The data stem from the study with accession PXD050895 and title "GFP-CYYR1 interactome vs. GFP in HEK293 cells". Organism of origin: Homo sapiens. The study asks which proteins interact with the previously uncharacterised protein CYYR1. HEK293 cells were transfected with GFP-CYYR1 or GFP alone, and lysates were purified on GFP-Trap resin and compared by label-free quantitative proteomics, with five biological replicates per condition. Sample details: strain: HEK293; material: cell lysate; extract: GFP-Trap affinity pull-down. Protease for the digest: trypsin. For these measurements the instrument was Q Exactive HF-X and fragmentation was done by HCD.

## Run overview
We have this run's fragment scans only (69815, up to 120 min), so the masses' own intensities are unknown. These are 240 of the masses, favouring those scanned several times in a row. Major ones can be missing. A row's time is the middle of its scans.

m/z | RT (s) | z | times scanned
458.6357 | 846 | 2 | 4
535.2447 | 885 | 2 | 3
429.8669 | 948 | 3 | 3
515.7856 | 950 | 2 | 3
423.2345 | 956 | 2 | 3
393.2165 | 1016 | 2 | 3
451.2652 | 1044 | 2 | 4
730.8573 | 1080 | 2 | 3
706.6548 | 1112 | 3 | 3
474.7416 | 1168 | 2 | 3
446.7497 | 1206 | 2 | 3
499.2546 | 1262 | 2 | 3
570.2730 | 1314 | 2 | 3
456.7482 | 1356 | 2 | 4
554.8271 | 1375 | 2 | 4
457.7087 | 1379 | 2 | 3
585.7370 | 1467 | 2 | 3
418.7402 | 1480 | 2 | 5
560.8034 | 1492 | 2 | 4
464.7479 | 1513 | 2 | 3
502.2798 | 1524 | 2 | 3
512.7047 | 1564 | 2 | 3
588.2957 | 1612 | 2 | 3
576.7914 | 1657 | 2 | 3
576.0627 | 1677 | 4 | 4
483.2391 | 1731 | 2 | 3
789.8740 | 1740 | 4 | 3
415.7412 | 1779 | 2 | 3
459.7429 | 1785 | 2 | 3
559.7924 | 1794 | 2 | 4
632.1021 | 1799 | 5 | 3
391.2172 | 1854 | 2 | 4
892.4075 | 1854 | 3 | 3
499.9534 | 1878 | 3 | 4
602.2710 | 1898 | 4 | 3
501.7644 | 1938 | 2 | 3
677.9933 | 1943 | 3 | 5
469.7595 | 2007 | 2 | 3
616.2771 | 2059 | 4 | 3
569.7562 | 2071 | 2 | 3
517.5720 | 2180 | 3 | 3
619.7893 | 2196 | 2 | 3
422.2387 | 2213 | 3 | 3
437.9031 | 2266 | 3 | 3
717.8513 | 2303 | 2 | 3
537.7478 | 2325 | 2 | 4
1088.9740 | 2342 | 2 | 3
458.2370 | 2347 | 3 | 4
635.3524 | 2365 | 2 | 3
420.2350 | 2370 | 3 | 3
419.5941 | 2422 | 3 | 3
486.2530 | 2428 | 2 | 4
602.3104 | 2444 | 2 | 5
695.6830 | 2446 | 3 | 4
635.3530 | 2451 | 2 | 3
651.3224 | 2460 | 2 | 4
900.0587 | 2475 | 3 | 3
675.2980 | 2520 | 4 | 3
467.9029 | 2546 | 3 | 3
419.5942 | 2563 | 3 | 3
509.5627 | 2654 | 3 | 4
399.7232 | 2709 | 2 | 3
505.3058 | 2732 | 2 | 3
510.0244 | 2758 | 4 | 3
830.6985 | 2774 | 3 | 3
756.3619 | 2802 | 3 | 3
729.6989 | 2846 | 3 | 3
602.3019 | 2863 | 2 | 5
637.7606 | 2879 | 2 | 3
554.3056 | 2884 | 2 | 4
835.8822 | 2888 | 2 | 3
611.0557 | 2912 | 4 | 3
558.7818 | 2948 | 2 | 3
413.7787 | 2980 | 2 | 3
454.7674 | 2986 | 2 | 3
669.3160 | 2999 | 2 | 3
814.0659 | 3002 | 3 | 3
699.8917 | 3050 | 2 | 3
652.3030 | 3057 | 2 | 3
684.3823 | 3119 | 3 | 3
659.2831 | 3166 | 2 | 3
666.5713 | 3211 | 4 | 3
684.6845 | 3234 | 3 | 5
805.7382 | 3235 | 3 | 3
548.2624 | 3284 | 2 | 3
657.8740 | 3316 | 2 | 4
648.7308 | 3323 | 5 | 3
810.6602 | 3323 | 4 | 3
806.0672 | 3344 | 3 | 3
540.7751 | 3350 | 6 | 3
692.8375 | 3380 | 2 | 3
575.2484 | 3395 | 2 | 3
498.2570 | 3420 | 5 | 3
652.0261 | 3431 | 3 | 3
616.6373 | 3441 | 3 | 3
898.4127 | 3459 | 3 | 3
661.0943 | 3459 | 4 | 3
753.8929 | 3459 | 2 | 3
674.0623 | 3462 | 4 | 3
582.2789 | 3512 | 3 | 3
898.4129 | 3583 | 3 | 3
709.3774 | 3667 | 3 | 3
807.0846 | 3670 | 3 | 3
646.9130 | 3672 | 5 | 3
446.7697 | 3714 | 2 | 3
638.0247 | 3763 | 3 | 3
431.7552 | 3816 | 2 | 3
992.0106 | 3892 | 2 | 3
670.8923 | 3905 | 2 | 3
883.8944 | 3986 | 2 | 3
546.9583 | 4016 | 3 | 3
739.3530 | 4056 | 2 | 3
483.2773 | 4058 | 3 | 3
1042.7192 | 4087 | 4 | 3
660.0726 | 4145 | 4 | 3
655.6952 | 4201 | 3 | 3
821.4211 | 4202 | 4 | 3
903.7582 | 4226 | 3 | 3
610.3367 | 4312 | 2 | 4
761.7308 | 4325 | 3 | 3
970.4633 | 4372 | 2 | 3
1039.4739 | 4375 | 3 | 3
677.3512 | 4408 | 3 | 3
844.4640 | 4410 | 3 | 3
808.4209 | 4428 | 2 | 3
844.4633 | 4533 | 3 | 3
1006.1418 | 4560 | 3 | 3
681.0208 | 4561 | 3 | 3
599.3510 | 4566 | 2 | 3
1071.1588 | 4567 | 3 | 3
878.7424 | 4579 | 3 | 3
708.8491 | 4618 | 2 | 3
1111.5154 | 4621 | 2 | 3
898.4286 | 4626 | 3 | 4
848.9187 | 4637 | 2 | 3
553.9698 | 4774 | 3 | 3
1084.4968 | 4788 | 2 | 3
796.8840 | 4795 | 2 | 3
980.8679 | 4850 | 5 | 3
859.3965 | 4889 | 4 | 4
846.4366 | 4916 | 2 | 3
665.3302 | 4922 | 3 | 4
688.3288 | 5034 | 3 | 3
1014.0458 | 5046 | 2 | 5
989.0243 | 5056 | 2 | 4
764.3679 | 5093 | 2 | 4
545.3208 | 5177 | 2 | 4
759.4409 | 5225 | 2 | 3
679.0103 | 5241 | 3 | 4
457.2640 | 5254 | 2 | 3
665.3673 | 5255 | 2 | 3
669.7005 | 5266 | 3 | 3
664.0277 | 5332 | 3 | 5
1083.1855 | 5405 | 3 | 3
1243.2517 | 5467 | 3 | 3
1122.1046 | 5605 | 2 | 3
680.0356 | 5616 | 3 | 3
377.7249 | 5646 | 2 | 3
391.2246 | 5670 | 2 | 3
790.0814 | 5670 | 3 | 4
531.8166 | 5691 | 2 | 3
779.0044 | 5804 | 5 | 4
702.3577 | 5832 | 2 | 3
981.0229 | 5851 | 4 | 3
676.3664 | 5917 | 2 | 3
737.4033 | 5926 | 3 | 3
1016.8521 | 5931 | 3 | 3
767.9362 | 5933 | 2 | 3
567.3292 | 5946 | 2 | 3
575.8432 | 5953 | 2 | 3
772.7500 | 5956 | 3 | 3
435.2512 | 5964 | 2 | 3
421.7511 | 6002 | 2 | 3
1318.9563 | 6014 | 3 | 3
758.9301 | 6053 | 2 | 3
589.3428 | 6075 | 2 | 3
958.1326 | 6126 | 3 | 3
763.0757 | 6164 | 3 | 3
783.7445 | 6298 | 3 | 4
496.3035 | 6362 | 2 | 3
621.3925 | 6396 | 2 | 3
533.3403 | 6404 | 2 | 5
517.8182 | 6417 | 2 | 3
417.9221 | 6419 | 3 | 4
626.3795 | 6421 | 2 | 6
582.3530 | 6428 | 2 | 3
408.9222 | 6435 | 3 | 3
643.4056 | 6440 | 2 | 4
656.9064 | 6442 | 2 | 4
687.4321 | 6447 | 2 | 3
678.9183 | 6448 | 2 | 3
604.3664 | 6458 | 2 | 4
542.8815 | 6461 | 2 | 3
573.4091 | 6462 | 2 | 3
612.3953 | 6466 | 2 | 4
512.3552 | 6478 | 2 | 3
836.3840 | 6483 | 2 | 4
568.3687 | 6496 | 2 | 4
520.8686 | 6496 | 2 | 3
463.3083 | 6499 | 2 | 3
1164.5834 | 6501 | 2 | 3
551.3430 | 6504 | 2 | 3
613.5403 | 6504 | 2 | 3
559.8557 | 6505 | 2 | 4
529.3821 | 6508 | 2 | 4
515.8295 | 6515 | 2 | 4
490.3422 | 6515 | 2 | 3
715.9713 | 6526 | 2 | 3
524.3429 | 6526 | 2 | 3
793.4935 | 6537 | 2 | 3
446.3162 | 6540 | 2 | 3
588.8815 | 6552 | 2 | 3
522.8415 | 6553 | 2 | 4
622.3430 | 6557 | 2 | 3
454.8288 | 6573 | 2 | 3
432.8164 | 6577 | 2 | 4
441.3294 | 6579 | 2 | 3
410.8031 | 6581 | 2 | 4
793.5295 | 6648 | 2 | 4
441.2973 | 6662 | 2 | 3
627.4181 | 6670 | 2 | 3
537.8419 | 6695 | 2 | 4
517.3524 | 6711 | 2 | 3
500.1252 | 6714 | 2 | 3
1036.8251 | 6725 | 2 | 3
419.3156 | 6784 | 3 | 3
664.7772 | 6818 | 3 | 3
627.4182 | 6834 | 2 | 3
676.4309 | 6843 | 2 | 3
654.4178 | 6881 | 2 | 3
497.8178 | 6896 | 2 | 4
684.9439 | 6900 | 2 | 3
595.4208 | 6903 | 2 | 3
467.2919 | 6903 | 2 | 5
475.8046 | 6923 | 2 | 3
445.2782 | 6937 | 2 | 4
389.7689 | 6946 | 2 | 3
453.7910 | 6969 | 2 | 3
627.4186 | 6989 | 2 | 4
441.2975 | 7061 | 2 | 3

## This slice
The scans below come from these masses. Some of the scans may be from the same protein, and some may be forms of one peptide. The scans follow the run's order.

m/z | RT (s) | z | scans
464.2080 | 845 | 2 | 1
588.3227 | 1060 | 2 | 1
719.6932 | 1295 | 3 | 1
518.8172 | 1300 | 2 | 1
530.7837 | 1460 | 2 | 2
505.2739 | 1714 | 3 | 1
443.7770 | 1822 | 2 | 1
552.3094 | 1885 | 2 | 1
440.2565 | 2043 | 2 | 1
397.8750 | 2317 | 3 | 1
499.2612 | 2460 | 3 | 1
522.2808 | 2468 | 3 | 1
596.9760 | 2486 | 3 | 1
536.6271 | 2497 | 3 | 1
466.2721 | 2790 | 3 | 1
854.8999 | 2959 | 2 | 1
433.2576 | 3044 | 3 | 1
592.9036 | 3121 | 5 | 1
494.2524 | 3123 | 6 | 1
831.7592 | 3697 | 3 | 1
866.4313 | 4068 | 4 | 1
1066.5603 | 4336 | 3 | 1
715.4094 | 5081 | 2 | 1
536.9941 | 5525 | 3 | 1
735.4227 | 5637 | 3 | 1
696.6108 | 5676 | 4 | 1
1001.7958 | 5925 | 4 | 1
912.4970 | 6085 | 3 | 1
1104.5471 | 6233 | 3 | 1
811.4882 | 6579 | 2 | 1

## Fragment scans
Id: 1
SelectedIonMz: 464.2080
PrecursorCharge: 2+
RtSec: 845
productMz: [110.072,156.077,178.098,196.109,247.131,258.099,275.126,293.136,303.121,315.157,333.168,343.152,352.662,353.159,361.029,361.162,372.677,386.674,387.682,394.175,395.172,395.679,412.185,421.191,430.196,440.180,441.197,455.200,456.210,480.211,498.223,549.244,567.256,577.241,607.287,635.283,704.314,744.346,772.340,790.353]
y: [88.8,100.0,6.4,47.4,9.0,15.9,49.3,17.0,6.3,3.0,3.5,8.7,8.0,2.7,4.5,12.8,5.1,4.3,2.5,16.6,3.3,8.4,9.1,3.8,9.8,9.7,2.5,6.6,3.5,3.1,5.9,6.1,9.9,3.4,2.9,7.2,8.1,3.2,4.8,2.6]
Ions assigned: no assignments
Proposed peptides: no reliable match

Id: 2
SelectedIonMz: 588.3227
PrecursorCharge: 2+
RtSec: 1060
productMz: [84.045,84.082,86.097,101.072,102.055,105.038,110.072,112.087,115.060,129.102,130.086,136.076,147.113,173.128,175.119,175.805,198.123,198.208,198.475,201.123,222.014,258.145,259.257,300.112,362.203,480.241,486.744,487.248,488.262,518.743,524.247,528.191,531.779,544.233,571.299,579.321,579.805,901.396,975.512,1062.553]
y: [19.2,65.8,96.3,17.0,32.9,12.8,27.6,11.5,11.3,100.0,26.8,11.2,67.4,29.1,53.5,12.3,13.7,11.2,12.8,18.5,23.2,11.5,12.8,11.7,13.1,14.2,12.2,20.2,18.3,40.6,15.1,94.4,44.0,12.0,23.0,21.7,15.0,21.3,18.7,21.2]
Ions assigned: y1 +K 147.113 | y3 +NT 362.203 | y8 975.512 | y8^2 488.262 | y9 +S 1062.553 | y9^2 531.779 | b2 +LS 201.123 | y1-18 129.102 | y1-17 130.086 | a2 173.128 | parent-18^2 579.321 | parent-17^2 579.805 | imm(E-18) 84.045 | imm(K-17) 84.082 | imm(L/I) 86.097 | imm(Q) 101.072 | imm(E) 102.055 | imm(R-17) 112.087
Proposed peptides:
#1 LSETVRQNTK - 0.90
Source protein: Lymphoid-specific helicase (HELLS, Q9NRZ9)

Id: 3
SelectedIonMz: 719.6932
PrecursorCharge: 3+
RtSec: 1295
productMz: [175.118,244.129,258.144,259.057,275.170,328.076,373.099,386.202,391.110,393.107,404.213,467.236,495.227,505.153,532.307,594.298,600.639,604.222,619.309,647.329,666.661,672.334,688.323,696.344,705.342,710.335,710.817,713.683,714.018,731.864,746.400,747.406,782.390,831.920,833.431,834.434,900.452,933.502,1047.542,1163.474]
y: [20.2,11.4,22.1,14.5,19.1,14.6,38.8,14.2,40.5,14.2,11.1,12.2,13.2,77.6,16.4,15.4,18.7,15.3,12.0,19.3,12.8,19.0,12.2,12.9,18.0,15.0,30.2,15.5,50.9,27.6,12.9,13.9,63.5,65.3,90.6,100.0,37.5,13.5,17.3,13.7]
Ions assigned: y1 +R 175.118 | y11^2 731.864 | y12^2 +T 782.390 | y13^2 +V 831.920 | y14^2 +H 900.452 | y16^3 +TN 672.334 | b3 +AAT 244.129 | b5 +NH 495.227 | b6 +V 594.298 | y6-17 833.431 | a5 467.236 | parent-18^3 713.683 | parent-17^3 714.018 | internal KEQ 386.202
Proposed peptides:
#1 AATNHVTPEEKEQVYRER - 0.90
Source protein: Homologous-pairing protein 2 homolog (PSMC3IP, Q9P2W1)

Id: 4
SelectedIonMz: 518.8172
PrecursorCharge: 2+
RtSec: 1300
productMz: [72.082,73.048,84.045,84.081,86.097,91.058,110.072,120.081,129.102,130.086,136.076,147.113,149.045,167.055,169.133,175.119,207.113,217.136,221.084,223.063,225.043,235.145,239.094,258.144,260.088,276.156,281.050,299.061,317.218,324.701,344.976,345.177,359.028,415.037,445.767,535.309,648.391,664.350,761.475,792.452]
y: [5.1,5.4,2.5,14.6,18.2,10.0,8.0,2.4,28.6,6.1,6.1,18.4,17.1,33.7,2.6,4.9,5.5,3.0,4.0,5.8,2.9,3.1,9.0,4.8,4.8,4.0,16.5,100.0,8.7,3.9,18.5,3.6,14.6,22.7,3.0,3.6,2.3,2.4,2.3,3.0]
Ions assigned: y1 +K 147.113 | y2 +E 276.156 | b4 535.309 | b5 +L 648.391 | b5^2 324.701 | b6 +L 761.475 | b7^2 +E 445.767 | y1-18 129.102 | y1-17 130.086 | y2-18 258.144 | imm(E-18) 84.045 | imm(K-17) 84.081 | imm(L/I) 86.097 | imm(H) 110.072
Proposed peptides:
#1 RLQHLLEK - 0.99
Source protein: Lymphoid-specific helicase (HELLS, Q9NRZ9)

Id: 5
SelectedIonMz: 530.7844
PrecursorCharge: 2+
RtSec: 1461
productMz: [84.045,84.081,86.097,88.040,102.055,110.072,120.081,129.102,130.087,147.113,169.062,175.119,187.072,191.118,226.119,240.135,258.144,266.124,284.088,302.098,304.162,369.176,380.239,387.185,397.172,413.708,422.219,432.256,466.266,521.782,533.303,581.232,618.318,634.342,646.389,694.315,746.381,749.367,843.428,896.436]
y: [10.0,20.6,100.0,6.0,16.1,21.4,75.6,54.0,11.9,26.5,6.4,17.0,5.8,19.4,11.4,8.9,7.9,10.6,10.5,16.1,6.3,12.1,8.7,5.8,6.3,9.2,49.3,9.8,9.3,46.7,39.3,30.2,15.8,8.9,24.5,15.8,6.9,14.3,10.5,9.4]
Ions assigned: y1 +R 175.119 | y2 +E 304.162 | y3 +K 432.256 | y4 +T 533.303 | y5 +L 646.389 | y6^2 +L 380.239 | y8^2 +GD 466.266 | b2 +EG 187.072 | b3 +D 302.098 | b2-18 169.062 | b3-18 284.088 | b4-18 397.172 | a1 102.055 | parent-18^2 521.782 | internal KE-18 240.135 | internal KE 258.144 | imm(E-18) 84.045 | imm(K-17) 84.081 | imm(L/I) 86.097 | imm(D) 88.040
Proposed peptides:
#1 EGDLLTKER - 0.99
Source protein: Cytoplasmic FMR1-interacting protein 1 (CYFIP1, Q7L576) (or a close relative)

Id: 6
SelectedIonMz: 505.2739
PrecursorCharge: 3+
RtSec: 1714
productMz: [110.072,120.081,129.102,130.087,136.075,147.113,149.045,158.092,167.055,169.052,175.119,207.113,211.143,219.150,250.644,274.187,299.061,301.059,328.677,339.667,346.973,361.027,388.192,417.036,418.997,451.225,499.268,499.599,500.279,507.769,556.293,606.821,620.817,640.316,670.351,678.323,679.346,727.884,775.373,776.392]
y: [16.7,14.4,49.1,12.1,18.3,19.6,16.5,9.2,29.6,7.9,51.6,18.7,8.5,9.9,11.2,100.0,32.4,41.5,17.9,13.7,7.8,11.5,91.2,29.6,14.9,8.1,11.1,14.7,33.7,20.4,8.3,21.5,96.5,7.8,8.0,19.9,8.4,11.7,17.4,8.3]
Ions assigned: y1 +R 175.119 | y2 +V 274.187 | y4 +PE 500.279 | y4^2 250.644 | b5^2 328.677 | b8^2 +ASS 451.225 | b9^2 +L 507.769 | b10^2 +P 556.293 | b11^2 +E 620.817 | b12^2 +V 670.351 | y1-17 158.092 | parent-18^3 499.268 | parent-17^3 499.599 | internal LP 211.143
Proposed peptides:
#1 RDRVEASSLPEVR - 0.99
Source protein: La-related protein 7 (LARP7, Q4G0J3)

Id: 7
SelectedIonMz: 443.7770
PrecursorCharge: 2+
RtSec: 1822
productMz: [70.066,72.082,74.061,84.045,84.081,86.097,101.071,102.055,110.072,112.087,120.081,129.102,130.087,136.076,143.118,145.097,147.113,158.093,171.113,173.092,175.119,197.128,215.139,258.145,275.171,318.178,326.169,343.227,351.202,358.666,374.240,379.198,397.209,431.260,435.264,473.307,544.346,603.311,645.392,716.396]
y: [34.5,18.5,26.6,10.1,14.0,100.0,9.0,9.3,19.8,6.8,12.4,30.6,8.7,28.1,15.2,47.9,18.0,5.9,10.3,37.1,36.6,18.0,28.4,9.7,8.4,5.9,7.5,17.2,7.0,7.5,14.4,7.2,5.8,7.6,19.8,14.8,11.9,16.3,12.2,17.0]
Ions assigned: y1 +R 175.119 | y4 +QKL 544.346 | b2 +TL 215.139 | y1-17 158.093 | b2-18 197.128 | b3-17 326.169 | a1 74.061 | parent-17^2 435.264 | imm(Q-17) 84.045 | imm(K-17) 84.081 | imm(L/I) 86.097 | imm(Q) 101.071 | imm(R-17) 112.087
Proposed peptides:
#1 TLQQKLR - 0.60
Apparently also in the isolation window: TALGDIGNK/2 at m/z 444.74, with y1 147.113 | b2 173.092 | y3 318.178 | y4 431.260 | y6 603.311 | y7 716.396

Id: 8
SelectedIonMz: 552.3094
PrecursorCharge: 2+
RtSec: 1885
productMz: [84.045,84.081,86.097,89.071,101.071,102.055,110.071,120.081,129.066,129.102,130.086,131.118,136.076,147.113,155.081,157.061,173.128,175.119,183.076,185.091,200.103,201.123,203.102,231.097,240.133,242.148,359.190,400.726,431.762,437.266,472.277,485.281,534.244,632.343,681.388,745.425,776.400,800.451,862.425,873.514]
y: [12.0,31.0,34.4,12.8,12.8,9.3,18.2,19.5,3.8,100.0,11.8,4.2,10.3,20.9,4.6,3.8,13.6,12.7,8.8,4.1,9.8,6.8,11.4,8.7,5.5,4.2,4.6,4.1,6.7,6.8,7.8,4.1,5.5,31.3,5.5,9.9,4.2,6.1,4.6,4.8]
Ions assigned: y1 +K 147.113 | y6 632.343 | y7 +L 745.425 | y8 +K 873.514 | y8^2 437.266 | b2 +TE 231.097 | b3 +K 359.190 | b4 +L 472.277 | y1-18 129.102 | y1-17 130.086 | a2 203.102 | imm(E-18) 84.045 | imm(K-17) 84.081 | imm(L/I) 86.097 | imm(E) 102.055
Proposed peptides:
#1 TEKLPMGSIK - 0.90
Source protein: Ubiquitin domain-containing protein UBFD1 (UBFD1, O14562)

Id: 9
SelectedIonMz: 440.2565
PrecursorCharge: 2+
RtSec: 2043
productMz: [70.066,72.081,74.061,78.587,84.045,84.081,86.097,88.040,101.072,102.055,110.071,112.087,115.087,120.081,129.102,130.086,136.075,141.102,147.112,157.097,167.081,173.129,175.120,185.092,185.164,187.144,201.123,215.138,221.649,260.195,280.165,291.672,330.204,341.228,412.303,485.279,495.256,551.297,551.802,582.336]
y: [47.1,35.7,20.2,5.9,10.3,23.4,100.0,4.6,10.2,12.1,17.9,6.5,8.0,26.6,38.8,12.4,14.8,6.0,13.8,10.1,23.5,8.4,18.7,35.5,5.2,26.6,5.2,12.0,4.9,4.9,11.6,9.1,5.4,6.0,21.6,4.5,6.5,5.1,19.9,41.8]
Ions assigned: y1 +K 147.112 | y5 582.336 | y5^2 291.672 | b2 +SP 185.092 | y1-18 129.102 | y1-17 130.086 | b2-18 167.081 | b3-18 280.165 | a2 157.097 | imm(P) 70.066 | imm(Q-17) 84.045 | imm(K-17) 84.081 | imm(L/I) 86.097 | imm(Q) 101.072 | imm(H) 110.071
Proposed peptides:
#1 SPLIGHQK - 0.85
Source protein: Zinc finger protein 658 (ZNF658, Q5TYW1) (or a close relative)

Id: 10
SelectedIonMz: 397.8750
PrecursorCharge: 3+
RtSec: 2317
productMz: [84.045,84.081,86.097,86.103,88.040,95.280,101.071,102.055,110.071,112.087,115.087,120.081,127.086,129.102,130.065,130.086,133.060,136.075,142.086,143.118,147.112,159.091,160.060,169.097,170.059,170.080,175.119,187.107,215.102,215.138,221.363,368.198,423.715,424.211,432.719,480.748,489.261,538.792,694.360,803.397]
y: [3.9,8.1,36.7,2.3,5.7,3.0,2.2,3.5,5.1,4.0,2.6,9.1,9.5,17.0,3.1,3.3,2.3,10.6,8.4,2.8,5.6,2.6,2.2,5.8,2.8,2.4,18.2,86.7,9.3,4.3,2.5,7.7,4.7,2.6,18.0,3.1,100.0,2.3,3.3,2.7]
Ions assigned: y1 +R 175.119 | y5^2 368.198 | y6^2 +E 432.719 | y7^2 +L 489.261 | y8^2 +V 538.792 | b2 +DV 215.102 | y6-18^2 423.715 | y7-17^2 480.748 | a1 88.040 | a2 187.107 | imm(E-18) 84.045 | imm(L/I) 86.097 | imm(Q) 101.071 | imm(E) 102.055 | imm(R-17) 112.087 | imm(F) 120.081
Proposed peptides:
#1 DVLEREFQR - 0.99
Source protein: AMP deaminase 2 (AMPD2, Q01433)

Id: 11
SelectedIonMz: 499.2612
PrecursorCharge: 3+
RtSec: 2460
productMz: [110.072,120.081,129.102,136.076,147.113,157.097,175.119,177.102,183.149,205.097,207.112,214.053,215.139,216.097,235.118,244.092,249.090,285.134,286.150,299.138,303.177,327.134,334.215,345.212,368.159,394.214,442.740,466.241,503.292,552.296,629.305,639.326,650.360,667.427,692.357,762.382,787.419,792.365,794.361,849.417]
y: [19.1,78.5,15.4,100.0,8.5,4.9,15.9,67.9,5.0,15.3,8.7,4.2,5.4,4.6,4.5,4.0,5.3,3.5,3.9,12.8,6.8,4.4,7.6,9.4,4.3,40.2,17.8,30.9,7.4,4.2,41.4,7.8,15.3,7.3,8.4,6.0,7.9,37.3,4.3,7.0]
Ions assigned: y1 +K 147.113 | y7 692.357 | y10^2 +SLI 503.292 | b2 +TM(ox) 249.090 | y1-18 129.102 | y8-18 787.419 | y8-18^2 394.214
Proposed peptides:
#1 TM(ox)LESLIADKSGSK - 0.90
Source protein: Cytoplasmic FMR1-interacting protein 1 (CYFIP1, Q7L576) (or a close relative)
Apparently also in the isolation window: GFYYYQR/2 at m/z 498.73, with y1 175.119 | b2 205.097 | y2 303.177 | b3 368.159 | y3 466.241 | y4 629.305 | y5 792.365

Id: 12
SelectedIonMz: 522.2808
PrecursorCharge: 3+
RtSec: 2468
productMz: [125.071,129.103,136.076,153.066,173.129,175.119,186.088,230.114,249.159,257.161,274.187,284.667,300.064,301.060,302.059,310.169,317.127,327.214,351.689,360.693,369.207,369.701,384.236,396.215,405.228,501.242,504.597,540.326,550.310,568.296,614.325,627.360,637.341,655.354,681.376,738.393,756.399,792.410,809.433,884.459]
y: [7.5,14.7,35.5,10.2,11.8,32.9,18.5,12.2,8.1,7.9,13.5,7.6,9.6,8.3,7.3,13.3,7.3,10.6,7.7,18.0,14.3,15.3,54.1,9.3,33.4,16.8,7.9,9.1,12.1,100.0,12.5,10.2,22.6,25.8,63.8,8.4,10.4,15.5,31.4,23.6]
Ions assigned: y1 +R 175.119 | y2 +V 274.187 | y3 +M 405.228 | y4 +Y 568.296 | y5 +L 681.376 | y6 +Q 809.433 | b3 +RAV 327.214 | b4 +G 384.236 | b6^2 +PS 284.667 | b7 +S 655.354 | b8 +T 756.399 | b9 +Q 884.459 | y2-17 257.161 | y6-17 792.410 | b6-18 550.310 | b7-18 637.341 | b8-18 738.393 | b8-18^2 369.701 | a7 627.360 | internal TQ 230.114 | imm(Y) 136.076
Proposed peptides:
#1 RAVGPSSTQLYMVR - 0.99
Source protein: Cytoplasmic FMR1-interacting protein 1 (CYFIP1, Q7L576)

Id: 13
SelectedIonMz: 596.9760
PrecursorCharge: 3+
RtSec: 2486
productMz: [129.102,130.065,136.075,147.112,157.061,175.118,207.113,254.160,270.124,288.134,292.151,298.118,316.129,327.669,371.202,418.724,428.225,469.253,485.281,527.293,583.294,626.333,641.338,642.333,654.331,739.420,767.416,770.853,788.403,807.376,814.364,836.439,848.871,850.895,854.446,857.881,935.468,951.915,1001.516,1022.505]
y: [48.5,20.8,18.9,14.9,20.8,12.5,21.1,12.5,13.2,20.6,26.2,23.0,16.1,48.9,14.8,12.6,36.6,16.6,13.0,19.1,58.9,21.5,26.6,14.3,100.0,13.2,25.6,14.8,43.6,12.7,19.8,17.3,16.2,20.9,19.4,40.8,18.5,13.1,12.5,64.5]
Ions assigned: y1 +K 147.112 | y3 +HS 371.202 | y4 +G 428.225 | y5 +V 527.293 | y6 +N 641.338 | y7 +F 788.403 | y8 +F 935.468 | y9 +S 1022.505 | b2 +RP 254.160 | b4 +SQ 469.253 | b5 +N 583.294 | b5^2 292.151 | b6 +A 654.331 | b6^2 327.669 | b7 +I 767.416 | b8 +S 854.446 | b9 +F 1001.516 | y1-18 129.102 | b8-18 836.439 | b8-18^2 418.724 | a6 626.333 | a7 739.420
Proposed peptides:
#1 RPSQNAISFFNVGHSK - 0.99
Source protein: Oxysterol-binding protein-related protein 11 (OSBPL11, Q9BXB4)

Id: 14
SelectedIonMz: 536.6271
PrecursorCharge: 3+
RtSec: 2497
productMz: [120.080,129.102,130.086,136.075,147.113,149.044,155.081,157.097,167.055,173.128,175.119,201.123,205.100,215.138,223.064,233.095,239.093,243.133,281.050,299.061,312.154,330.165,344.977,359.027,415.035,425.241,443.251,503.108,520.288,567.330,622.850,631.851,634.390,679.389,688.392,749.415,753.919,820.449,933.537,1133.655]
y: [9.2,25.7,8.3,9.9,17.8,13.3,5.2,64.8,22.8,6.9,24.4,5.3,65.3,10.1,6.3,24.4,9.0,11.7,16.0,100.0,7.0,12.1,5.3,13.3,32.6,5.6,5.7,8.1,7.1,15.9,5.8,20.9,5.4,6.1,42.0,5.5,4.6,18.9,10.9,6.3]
Ions assigned: y1 +K 147.113 | y6 634.390 | y7 +D 749.415 | y8 +A 820.449 | y9 +I 933.537 | y11 +SL 1133.655 | y11^2 567.330 | y12^2 +E 631.851 | y13^2 +L 688.392 | y14^2 +M 753.919 | b2 +TM 233.095 | y1-18 129.102 | y1-17 130.086 | y12-18^2 622.850 | y13-18^2 679.389 | a2 205.100 | internal LES-18 312.154 | internal LES 330.165 | internal LESL 443.251
Proposed peptides:
#1 TMLESLIADKSGSKK - 0.99
Source protein: Cytoplasmic FMR1-interacting protein 1 (CYFIP1, Q7L576) (or a close relative)

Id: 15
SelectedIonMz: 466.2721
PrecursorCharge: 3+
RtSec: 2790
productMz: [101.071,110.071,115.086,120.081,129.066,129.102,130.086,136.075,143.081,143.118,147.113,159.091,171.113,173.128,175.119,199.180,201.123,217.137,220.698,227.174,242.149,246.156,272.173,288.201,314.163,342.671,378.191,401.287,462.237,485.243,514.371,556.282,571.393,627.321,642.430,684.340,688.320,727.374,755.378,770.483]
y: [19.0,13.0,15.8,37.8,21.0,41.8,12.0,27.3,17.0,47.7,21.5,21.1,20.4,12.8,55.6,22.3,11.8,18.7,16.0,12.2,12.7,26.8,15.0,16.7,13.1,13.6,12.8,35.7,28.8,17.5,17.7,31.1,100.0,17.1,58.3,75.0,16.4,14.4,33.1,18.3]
Ions assigned: y1 +R 175.119 | y2 +L 288.201 | y3 +L 401.287 | y4 +I 514.371 | y5 +G 571.393 | y6 +A 642.430 | y8 +GA 770.483 | b5 485.243 | b6 +A 556.282 | b7 +A 627.321 | b7^2 314.163 | b8 +G 684.340 | b8^2 342.671 | b9 +A 755.378 | b9^2 378.191 | internal AG-28 101.071 | internal AA-28 115.086 | internal AG 129.066 | internal AA 143.081 | internal GI-28 143.118 | internal GI 171.113 | internal IL-28 199.180 | internal IL 227.174 | internal AGI 242.149
Proposed peptides:
#1 GRAEAAAGAAGILLR - 0.99
Source protein: Homologous-pairing protein 2 homolog (PSMC3IP, Q9P2W1)

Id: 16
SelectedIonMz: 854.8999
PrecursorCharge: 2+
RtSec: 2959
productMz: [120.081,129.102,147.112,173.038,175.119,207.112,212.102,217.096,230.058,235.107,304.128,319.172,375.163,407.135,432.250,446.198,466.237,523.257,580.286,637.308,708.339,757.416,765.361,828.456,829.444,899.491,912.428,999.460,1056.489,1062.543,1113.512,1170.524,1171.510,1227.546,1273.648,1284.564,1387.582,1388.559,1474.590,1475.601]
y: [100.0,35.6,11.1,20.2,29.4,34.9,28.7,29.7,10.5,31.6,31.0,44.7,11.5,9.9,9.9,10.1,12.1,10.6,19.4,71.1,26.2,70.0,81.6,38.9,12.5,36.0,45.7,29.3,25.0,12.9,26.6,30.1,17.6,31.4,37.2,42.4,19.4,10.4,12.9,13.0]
Ions assigned: y1 +R 175.119 | y3 +SG 319.172 | y4 +I 432.250 | y7 +PEV 757.416 | y8 +A 828.456 | y9 +A 899.491 | y10 +Y 1062.543 | y12 +PN 1273.648 | y11-17^2 580.286 | internal PNY 375.163 | internal PNYA 446.198
Proposed peptides:
#1 TSCGSPNYAAPEVISGR - 0.99
Source protein: 5'-AMP-activated protein kinase catalytic subunit alpha-1 (PRKAA1, Q13131) (or a close relative)
Apparently also in the isolation window: FSSCGGGGGSFGAGGGFGSR/2 at m/z 854.86, with b2 235.107 | y4 466.237 | y5 523.257 | y8 708.339 | y9 765.361 | y10 912.428 | y11 999.460 | y14 1170.524 | y15 1227.546 | y16 1284.564 | y17 1387.582

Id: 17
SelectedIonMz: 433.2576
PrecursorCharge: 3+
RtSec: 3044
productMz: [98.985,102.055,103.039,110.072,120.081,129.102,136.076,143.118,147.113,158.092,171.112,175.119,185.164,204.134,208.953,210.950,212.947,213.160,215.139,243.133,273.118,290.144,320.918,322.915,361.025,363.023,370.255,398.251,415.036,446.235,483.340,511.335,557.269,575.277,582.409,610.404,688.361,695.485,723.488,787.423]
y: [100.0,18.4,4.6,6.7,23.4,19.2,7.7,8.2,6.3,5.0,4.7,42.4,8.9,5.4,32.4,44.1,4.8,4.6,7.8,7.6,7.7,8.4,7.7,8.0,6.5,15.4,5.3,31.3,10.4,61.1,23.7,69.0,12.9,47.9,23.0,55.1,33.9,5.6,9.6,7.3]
Ions assigned: y1 +R 175.119 | y2 +D 290.144 | y4 +GV 446.235 | y5 +E 575.277 | y6 +L 688.361 | y7 +V 787.423 | b4 398.251 | b5 +I 511.335 | b6 +V 610.404 | b7 +L 723.488 | y1-17 158.092 | y2-17 273.118 | y5-18 557.269 | a4 370.255 | a5 483.340 | a6 582.409 | internal IV-28 185.164 | internal IV 213.160 | internal LE-28 215.139 | internal LE 243.133 | imm(E) 102.055
Proposed peptides:
#1 RGALIVLEGVDR - 0.99
Source protein: Thymidylate kinase (DTYMK, P23919)

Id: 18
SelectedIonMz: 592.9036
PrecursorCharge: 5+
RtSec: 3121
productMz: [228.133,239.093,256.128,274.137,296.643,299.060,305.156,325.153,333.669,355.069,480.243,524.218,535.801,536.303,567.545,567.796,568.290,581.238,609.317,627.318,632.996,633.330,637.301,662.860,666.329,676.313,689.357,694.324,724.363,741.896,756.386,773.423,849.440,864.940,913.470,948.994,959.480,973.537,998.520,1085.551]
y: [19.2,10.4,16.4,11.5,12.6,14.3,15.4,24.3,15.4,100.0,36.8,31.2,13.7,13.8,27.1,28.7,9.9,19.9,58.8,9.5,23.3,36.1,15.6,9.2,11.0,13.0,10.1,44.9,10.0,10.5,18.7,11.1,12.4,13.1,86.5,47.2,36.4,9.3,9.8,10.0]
Ions assigned: y14^2 864.940 | y15^2 +P 913.470 | y15^3 609.317 | y16^2 +A 948.994 | y16^3 632.996 | y17^2 +V 998.520 | y19^2 +SS 1085.551 | y20^3 +P 756.386 | b6 524.218 | b7 +L 637.301 | b8 +G 694.324 | b8-18 676.313 | a8 666.329 | internal APS 256.128 | internal SSV 274.137 | y16^3 iso1 633.330
Proposed peptides:
#1 GGHSGQLGPSSVAPSFRPEDELEHLTKK - 0.90
Source protein: Lipoma-preferred partner (LPP, Q93052)

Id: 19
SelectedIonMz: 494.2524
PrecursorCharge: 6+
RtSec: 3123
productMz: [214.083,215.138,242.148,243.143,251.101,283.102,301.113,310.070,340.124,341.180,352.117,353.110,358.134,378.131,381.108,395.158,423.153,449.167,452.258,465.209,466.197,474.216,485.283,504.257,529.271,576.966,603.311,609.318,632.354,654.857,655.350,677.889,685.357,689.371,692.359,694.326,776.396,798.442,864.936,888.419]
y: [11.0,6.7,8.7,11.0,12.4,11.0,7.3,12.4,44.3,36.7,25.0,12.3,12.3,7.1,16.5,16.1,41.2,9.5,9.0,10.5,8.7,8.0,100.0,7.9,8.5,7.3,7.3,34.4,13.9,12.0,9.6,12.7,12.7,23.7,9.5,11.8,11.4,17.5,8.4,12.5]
Same neutral mass as scan 18, at another charge and at about the same time. Recurring here: that scan's b8, y14^2 and y15^3.
Ions assigned: y14^2 864.936 | y14^3 576.966 | y15^3 +P 609.318 | b8 694.326 | b11-18^2 474.216
Proposed peptides:
#1 GGHSGQLGPSSVAPSFRPEDELEHLTKK - 0.60
Source protein: Lipoma-preferred partner (LPP, Q93052), if the peptide is right

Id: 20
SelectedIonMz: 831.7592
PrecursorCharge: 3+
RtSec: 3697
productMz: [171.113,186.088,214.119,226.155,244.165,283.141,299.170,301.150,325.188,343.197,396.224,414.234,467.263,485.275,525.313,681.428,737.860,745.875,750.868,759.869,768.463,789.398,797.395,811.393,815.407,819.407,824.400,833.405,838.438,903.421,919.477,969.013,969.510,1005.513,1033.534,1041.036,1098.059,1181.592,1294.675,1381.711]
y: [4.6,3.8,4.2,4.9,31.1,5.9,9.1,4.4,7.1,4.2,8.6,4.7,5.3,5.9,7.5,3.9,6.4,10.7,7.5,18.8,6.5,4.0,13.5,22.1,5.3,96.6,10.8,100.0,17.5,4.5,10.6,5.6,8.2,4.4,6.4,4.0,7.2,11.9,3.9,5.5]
Ions assigned: y2 +PK 244.165 | y7 681.428 | y8 +S 768.463 | y18^2 919.477 | y19^2 +V 969.013 | y20^2 +E 1033.534 | y21^2 +E 1098.059 | b2 +LG 171.113 | b3 +Q 299.170 | y2-18 226.155 | y23-18^2 1181.592 | y19^2 iso1 969.510
Proposed peptides:
#1 LGQEEVEEERGPAMAVSPLGAVPK - 0.90
Source protein: Peroxisomal leader peptide-processing protease (TYSND1, Q2T9J0)

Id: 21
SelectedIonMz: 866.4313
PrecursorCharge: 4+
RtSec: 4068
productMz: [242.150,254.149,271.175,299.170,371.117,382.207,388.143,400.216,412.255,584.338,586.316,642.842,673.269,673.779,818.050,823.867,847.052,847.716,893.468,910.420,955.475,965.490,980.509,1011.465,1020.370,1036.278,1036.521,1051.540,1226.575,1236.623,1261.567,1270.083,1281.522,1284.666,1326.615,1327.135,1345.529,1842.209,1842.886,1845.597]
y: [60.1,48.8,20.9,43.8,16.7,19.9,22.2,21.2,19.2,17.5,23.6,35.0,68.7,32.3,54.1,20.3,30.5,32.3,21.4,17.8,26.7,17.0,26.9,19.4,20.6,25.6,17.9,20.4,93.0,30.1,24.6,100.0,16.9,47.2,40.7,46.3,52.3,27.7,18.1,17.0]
Ions assigned: y7 893.468 | y8 +S 980.509 | y9 +A 1051.540 | y11 +NA 1236.623 | y22^2 1226.575 | y22^3 818.050 | y23^2 +S 1270.083 | y23^3 847.052 | y24^2 +I 1326.615 | b4 400.216 | b6 +LA 584.338 | y2-17 271.175 | y23-17^2 1261.567 | b3-18 254.149 | b4-18 382.207 | internal LQ 242.150 | internal AGAV 299.170
Proposed peptides:
#1 GTLQLAGAVISPSDEDSHTFTVNAASGEQYKLR - 0.90
Source protein: Oxysterol-binding protein-related protein 11 (OSBPL11, Q9BXB4)

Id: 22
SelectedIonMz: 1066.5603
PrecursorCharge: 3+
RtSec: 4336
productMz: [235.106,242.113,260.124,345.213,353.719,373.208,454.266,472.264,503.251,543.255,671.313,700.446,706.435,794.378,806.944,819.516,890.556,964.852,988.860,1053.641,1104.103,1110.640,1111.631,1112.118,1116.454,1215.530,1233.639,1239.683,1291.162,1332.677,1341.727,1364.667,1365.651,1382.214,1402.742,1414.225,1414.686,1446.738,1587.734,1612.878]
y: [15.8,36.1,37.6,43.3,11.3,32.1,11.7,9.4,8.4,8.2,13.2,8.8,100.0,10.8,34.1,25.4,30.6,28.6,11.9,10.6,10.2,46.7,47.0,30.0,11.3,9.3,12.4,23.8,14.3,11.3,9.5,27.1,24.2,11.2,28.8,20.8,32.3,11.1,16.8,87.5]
Ions assigned: y6 700.446 | y20^2 1111.631 | y27^3 964.852 | b2 +AY 235.106 | b27-18^2 1382.214
Proposed peptides:
#1 AYAPGGPAYQPVVEAFGTDILHKDGIINRK - 0.60
Source protein: Bifunctional coenzyme A synthase (COASY, Q13057), if the peptide is right
Apparently also in the isolation window: TTGIVM(ox)DSGDGVTHTVPIYEGYALPHAILR/3 at m/z 1067.20, with b3 260.124 | b4 373.208 | y6 706.435 | y7 819.516 | y8 890.556 | y10 1110.640 | y11 1239.683 | y12 1402.742 | b16 1587.734 | y14 1612.878

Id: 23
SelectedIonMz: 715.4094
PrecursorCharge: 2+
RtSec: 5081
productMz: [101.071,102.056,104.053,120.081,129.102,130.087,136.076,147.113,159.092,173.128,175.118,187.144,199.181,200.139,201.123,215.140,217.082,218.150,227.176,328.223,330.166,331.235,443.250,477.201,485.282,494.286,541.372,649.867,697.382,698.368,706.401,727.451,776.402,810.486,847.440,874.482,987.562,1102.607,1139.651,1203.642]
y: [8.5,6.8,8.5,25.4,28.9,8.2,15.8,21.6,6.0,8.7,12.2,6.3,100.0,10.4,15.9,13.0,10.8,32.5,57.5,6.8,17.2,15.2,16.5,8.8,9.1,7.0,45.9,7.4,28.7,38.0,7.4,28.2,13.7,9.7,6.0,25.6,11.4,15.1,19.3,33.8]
Ions assigned: y1 +K 147.113 | y2 +A 218.150 | y3 +I 331.235 | y5 +PI 541.372 | y6 +W 727.451 | y7 +M(ox) 874.482 | y8 +I 987.562 | y8^2 494.286 | y9 +D 1102.607 | y10 +T 1203.642 | b2 +IL 227.176 | b3 +T 328.223 | b4 +D 443.250 | y1-18 129.102 | y1-17 130.087 | y2-18 200.139 | y2-17 201.123 | y7-64 810.486 | y10-64 1139.651 | y11-18^2 649.867 | a2 199.181 | parent-18^2 706.401 | internal LT-28 187.144 | internal LT 215.140 | internal TD 217.082 | internal LTD 330.166 | internal TDIM(ox) 477.201 | imm(M) 104.053 | imm(W) 159.092
Proposed peptides:
#1 ILTDIM(ox)WPIIAK - 0.99
Source protein: Bifunctional coenzyme A synthase (COASY, Q13057)

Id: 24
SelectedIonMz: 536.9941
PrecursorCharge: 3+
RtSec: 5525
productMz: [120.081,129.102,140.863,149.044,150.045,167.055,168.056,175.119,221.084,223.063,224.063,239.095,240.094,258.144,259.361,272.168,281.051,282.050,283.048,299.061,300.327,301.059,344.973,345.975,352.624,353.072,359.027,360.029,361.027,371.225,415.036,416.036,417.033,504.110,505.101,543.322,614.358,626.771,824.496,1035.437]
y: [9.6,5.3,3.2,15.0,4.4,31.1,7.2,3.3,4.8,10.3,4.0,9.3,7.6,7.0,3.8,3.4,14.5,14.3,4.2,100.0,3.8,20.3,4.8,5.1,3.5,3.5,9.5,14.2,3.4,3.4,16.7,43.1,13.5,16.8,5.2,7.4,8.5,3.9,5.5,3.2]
Ions assigned: y1 +R 175.119 | y2 +P 272.168 | y5 +SLA 543.322 | y6 +A 614.358 | y8 +PL 824.496 | b3 +SGL 258.144 | b4 +L 371.225
Proposed peptides:
#1 SGLLVLTTPLASLAPR - 0.90
Source protein: Bifunctional coenzyme A synthase (COASY, Q13057)

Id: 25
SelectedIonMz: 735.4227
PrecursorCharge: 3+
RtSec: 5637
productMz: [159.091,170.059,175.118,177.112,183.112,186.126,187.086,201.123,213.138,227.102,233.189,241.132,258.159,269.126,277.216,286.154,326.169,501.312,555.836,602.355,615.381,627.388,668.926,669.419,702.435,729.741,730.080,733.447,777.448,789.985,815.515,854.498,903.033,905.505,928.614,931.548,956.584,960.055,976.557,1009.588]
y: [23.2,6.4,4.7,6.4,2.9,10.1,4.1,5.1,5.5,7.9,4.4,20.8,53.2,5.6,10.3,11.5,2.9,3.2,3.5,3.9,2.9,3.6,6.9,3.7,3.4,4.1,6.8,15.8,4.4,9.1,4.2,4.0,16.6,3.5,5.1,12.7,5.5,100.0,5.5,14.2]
Ions assigned: y1 +R 175.118 | y3^2 +VP 186.126 | y11^2 555.836 | y13^2 +LI 668.926 | y14^2 +E 733.447 | y15^2 +I 789.985 | y16^2 +E 854.498 | y17^2 +P 903.033 | y18^2 +G 931.548 | y19^2 +G 960.055 | y20^2 +V 1009.588 | b2 +WV 286.154 | a2 258.159 | parent-17^3 729.741 | internal PE 227.102 | imm(W) 159.091 | parent-17^3 iso1 730.080
Proposed peptides:
#1 WVGGPEIELIAIATGGRIVPR - 0.99
Source protein: T-complex protein 1 subunit epsilon (CCT5, P48643)

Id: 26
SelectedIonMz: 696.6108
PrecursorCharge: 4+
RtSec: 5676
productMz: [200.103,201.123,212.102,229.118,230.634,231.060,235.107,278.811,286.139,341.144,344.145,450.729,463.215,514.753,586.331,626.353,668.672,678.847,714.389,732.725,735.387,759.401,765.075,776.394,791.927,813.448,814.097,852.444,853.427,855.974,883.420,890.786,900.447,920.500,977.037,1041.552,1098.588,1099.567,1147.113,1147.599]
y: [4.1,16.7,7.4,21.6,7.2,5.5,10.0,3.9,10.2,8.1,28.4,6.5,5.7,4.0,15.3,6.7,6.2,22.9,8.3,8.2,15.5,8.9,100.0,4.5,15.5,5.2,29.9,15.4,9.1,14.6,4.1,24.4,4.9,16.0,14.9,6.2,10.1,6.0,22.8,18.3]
Ions assigned: y3^2 +RER 230.634 | y7 900.447 | y7^2 450.729 | y8^2 +Q 514.753 | y11^2 +SQI 678.847 | y12^2 +I 735.387 | y13^2 +L 791.927 | y14^2 +K 855.974 | y15^2 +E 920.500 | y16^2 +L 977.037 | y17^2 +E 1041.552 | y18^2 +N 1098.588 | y18^3 732.725 | y19^2 +P 1147.113 | y19^3 765.075 | y20^3 +F 814.097 | y21^3 +D 852.444 | y22^3 +D 890.786 | b2 +ID 229.118 | b3 +D 344.145 | y7-17 883.420 | a2 201.123 | internal PN 212.102 | internal DD 231.060 | internal PNE 341.144
Proposed peptides:
#1 IDDFPNELEKLISQIQPEVDRER - 0.99
Source protein: Lymphoid-specific helicase (HELLS, Q9NRZ9)

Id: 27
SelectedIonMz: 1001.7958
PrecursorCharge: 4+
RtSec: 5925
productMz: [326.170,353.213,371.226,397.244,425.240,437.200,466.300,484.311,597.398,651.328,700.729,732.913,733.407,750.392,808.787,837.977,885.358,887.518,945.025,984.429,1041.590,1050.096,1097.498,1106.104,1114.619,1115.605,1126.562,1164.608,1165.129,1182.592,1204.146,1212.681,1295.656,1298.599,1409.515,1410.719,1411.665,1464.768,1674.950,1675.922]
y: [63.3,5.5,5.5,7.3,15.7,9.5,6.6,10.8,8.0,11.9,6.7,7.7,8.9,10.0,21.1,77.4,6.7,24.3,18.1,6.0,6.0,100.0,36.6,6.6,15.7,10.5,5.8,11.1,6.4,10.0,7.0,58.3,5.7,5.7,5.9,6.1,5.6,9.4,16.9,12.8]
Ions assigned: y15^2 732.913 | y17 +PL 1674.950 | y17^2 837.977 | y18^2 +V 887.518 | y19^2 +D 945.025 | y21^2 +PL 1050.096 | y22^2 +E 1114.619 | y24^2 +PV 1212.681 | y24^3 808.787 | b4 371.226 | b5 +L 484.311 | b6 +L 597.398 | b11 1182.592 | y21-17^2 1041.590 | y22-17^2 1106.104 | y24-17^2 1204.146 | b4-18 353.213 | b5-18 466.300 | b11-18 1164.608 | internal EVP 326.170 | internal EVPV 425.240
Proposed peptides:
#1 LASVLLYSDYGIGEVPVEPLDVPLPSTIRPASPVAGSPK - 0.90
Source protein: Bifunctional coenzyme A synthase (COASY, Q13057)

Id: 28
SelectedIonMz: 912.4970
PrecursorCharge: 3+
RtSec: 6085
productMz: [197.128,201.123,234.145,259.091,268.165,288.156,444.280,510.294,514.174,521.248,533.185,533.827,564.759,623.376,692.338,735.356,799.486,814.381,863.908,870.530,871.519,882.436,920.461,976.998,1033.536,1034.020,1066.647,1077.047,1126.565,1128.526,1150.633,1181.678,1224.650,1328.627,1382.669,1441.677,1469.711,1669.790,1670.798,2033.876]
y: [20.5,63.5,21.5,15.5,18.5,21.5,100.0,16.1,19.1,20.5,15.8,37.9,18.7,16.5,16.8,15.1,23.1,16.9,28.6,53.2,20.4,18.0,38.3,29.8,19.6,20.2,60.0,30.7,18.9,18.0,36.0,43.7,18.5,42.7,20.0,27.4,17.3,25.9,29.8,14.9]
Ions assigned: y2 +SK 234.145 | y4 +PL 444.280 | y7 +LEI 799.486 | y8 +A 870.530 | y10 +PV 1066.647 | y10^2 533.827 | y11 +D 1181.678 | y22^2 1224.650 | b2 +SL 201.123 | b3 +S 288.156 | b10 1126.565 | b12 +SD 1328.627 | internal PV 197.128 | internal EE 259.091 | internal PVA 268.165 | internal PVALE 510.294 | internal PVALEI 623.376
Proposed peptides:
#1 SLSPDEERLVSDIIDPVALEIPLSK - 0.90
Source protein: Telomere-associated protein RIF1 (RIF1, Q5UIP0)

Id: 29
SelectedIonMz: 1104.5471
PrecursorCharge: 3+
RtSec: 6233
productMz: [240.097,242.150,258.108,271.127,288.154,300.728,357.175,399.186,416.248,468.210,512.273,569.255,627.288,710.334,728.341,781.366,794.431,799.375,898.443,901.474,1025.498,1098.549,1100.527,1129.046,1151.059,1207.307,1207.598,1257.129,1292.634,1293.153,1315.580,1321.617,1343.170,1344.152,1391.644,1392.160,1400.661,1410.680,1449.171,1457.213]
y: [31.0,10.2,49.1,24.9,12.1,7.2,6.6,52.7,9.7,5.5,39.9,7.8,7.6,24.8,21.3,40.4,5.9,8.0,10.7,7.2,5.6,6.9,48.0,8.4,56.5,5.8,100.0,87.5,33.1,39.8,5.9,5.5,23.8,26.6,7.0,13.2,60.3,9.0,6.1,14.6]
Ions assigned: y8 901.474 | y19^2 1100.527 | y20^2 +T 1151.059 | y21^2 +I 1207.598 | y22^2 +V 1257.129 | y23^2 +A 1292.634 | y24^2 +T 1343.170 | y25^2 +D 1400.661 | y26^2 +L 1457.213 | b2 +(ac)-VE 271.127 | b3 +Q 399.186 | b4 +L 512.273 | b5 +D 627.288 | b6 +T 728.341 | b7 +A 799.375 | b8 +V 898.443 | y25-18^2 1391.644 | y25-17^2 1392.160 | b6-18 710.334 | b7-18 781.366 | parent-18^3 1098.549 | internal EQ-18 240.097 | internal QL 242.150 | internal EQ 258.108 | internal QLD 357.175
Proposed peptides:
#1 (ac)-VEQLDTAVITPAMLEEEEQLEAAGLERER - 0.90
Source protein: Lymphoid-specific helicase (HELLS, Q9NRZ9)

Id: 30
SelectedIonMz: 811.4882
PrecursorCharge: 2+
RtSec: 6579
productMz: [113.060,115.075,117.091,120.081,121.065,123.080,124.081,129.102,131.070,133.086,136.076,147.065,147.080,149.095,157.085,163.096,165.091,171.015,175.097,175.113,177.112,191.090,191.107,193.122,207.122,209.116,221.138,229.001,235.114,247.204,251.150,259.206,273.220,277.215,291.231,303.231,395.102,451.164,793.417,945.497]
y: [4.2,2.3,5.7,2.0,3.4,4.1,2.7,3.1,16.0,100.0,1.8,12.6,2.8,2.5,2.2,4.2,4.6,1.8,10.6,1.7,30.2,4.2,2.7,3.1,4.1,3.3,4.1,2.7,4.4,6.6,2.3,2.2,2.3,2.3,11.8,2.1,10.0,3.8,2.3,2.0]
Ions assigned: no assignments
Proposed peptides: not identified

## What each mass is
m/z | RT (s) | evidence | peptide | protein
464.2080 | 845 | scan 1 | unlabelled | -
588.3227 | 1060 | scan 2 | LSETVRQNTK | HELLS
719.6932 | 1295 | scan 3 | AATNHVTPEEKEQVYRER | PSMC3IP
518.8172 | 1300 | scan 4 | RLQHLLEK | HELLS
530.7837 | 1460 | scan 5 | EGDLLTKER | CYFIP1 (or a close relative)
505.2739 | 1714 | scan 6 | RDRVEASSLPEVR | LARP7
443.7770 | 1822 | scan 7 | TLQQKLR (uncertain) | -
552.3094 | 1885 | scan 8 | TEKLPMGSIK | UBFD1
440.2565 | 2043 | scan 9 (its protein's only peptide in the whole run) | SPLIGHQK | ZNF658 (or a close relative) (rests on one peptide)
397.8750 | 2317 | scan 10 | DVLEREFQR | AMPD2
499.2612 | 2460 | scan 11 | TM(ox)LESLIADKSGSK | CYFIP1 (or a close relative)
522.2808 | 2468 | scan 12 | RAVGPSSTQLYMVR | CYFIP1
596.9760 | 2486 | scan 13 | RPSQNAISFFNVGHSK | OSBPL11
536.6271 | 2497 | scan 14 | TMLESLIADKSGSKK | CYFIP1 (or a close relative)
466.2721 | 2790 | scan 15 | GRAEAAAGAAGILLR | PSMC3IP
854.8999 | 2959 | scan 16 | TSCGSPNYAAPEVISGR | PRKAA1 (or a close relative)
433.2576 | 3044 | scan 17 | RGALIVLEGVDR | DTYMK
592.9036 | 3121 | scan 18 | GGHSGQLGPSSVAPSFRPEDELEHLTKK | LPP
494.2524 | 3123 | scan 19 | GGHSGQLGPSSVAPSFRPEDELEHLTKK (uncertain) | LPP, if the peptide is right
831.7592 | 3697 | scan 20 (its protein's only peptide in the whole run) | LGQEEVEEERGPAMAVSPLGAVPK | TYSND1 (rests on one peptide)
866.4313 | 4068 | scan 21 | GTLQLAGAVISPSDEDSHTFTVNAASGEQYKLR | OSBPL11
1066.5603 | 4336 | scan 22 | AYAPGGPAYQPVVEAFGTDILHKDGIINRK (uncertain) | COASY, if the peptide is right
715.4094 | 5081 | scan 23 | ILTDIM(ox)WPIIAK | COASY
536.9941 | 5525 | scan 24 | SGLLVLTTPLASLAPR | COASY
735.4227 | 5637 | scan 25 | WVGGPEIELIAIATGGRIVPR | CCT5
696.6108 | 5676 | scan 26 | IDDFPNELEKLISQIQPEVDRER | HELLS
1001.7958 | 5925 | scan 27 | LASVLLYSDYGIGEVPVEPLDVPLPSTIRPASPVAGSPK | COASY
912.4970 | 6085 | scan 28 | SLSPDEERLVSDIIDPVALEIPLSK | RIF1
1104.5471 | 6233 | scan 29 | (ac)-VEQLDTAVITPAMLEEEEQLEAAGLERER | HELLS
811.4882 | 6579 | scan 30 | unlabelled | -

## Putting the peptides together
- Scans 2, 4, 26 and 29: 4 peptides of Lymphoid-specific helicase (HELLS, Q9NRZ9). These scans cover residues 18-46, 67-74, 187-196 and 521-543 of its 838 residues.
- Scans 3 and 15: 2 peptides of Homologous-pairing protein 2 homolog (PSMC3IP, Q9P2W1). These scans cover residues 4-18 and 149-166 of its 217 residues.
- Scans 5, 11, 12 and 14: 4 peptides of Cytoplasmic FMR1-interacting protein 1 (CYFIP1, Q7L576). These scans cover residues 550-578 and 1077-1085 of its 1253 residues. 3 of the peptides could also come from a close relative.
- Scans 13 and 21: 2 peptides of Oxysterol-binding protein-related protein 11 (OSBPL11, Q9BXB4). These scans cover residues 104-136 and 187-202 of its 747 residues.
- Scans 23, 24 and 27: 3 peptides of Bifunctional coenzyme A synthase (COASY, Q13057). These scans cover residues 6-21, 147-185 and 439-450 of its 564 residues. Scan 22 may belong here too.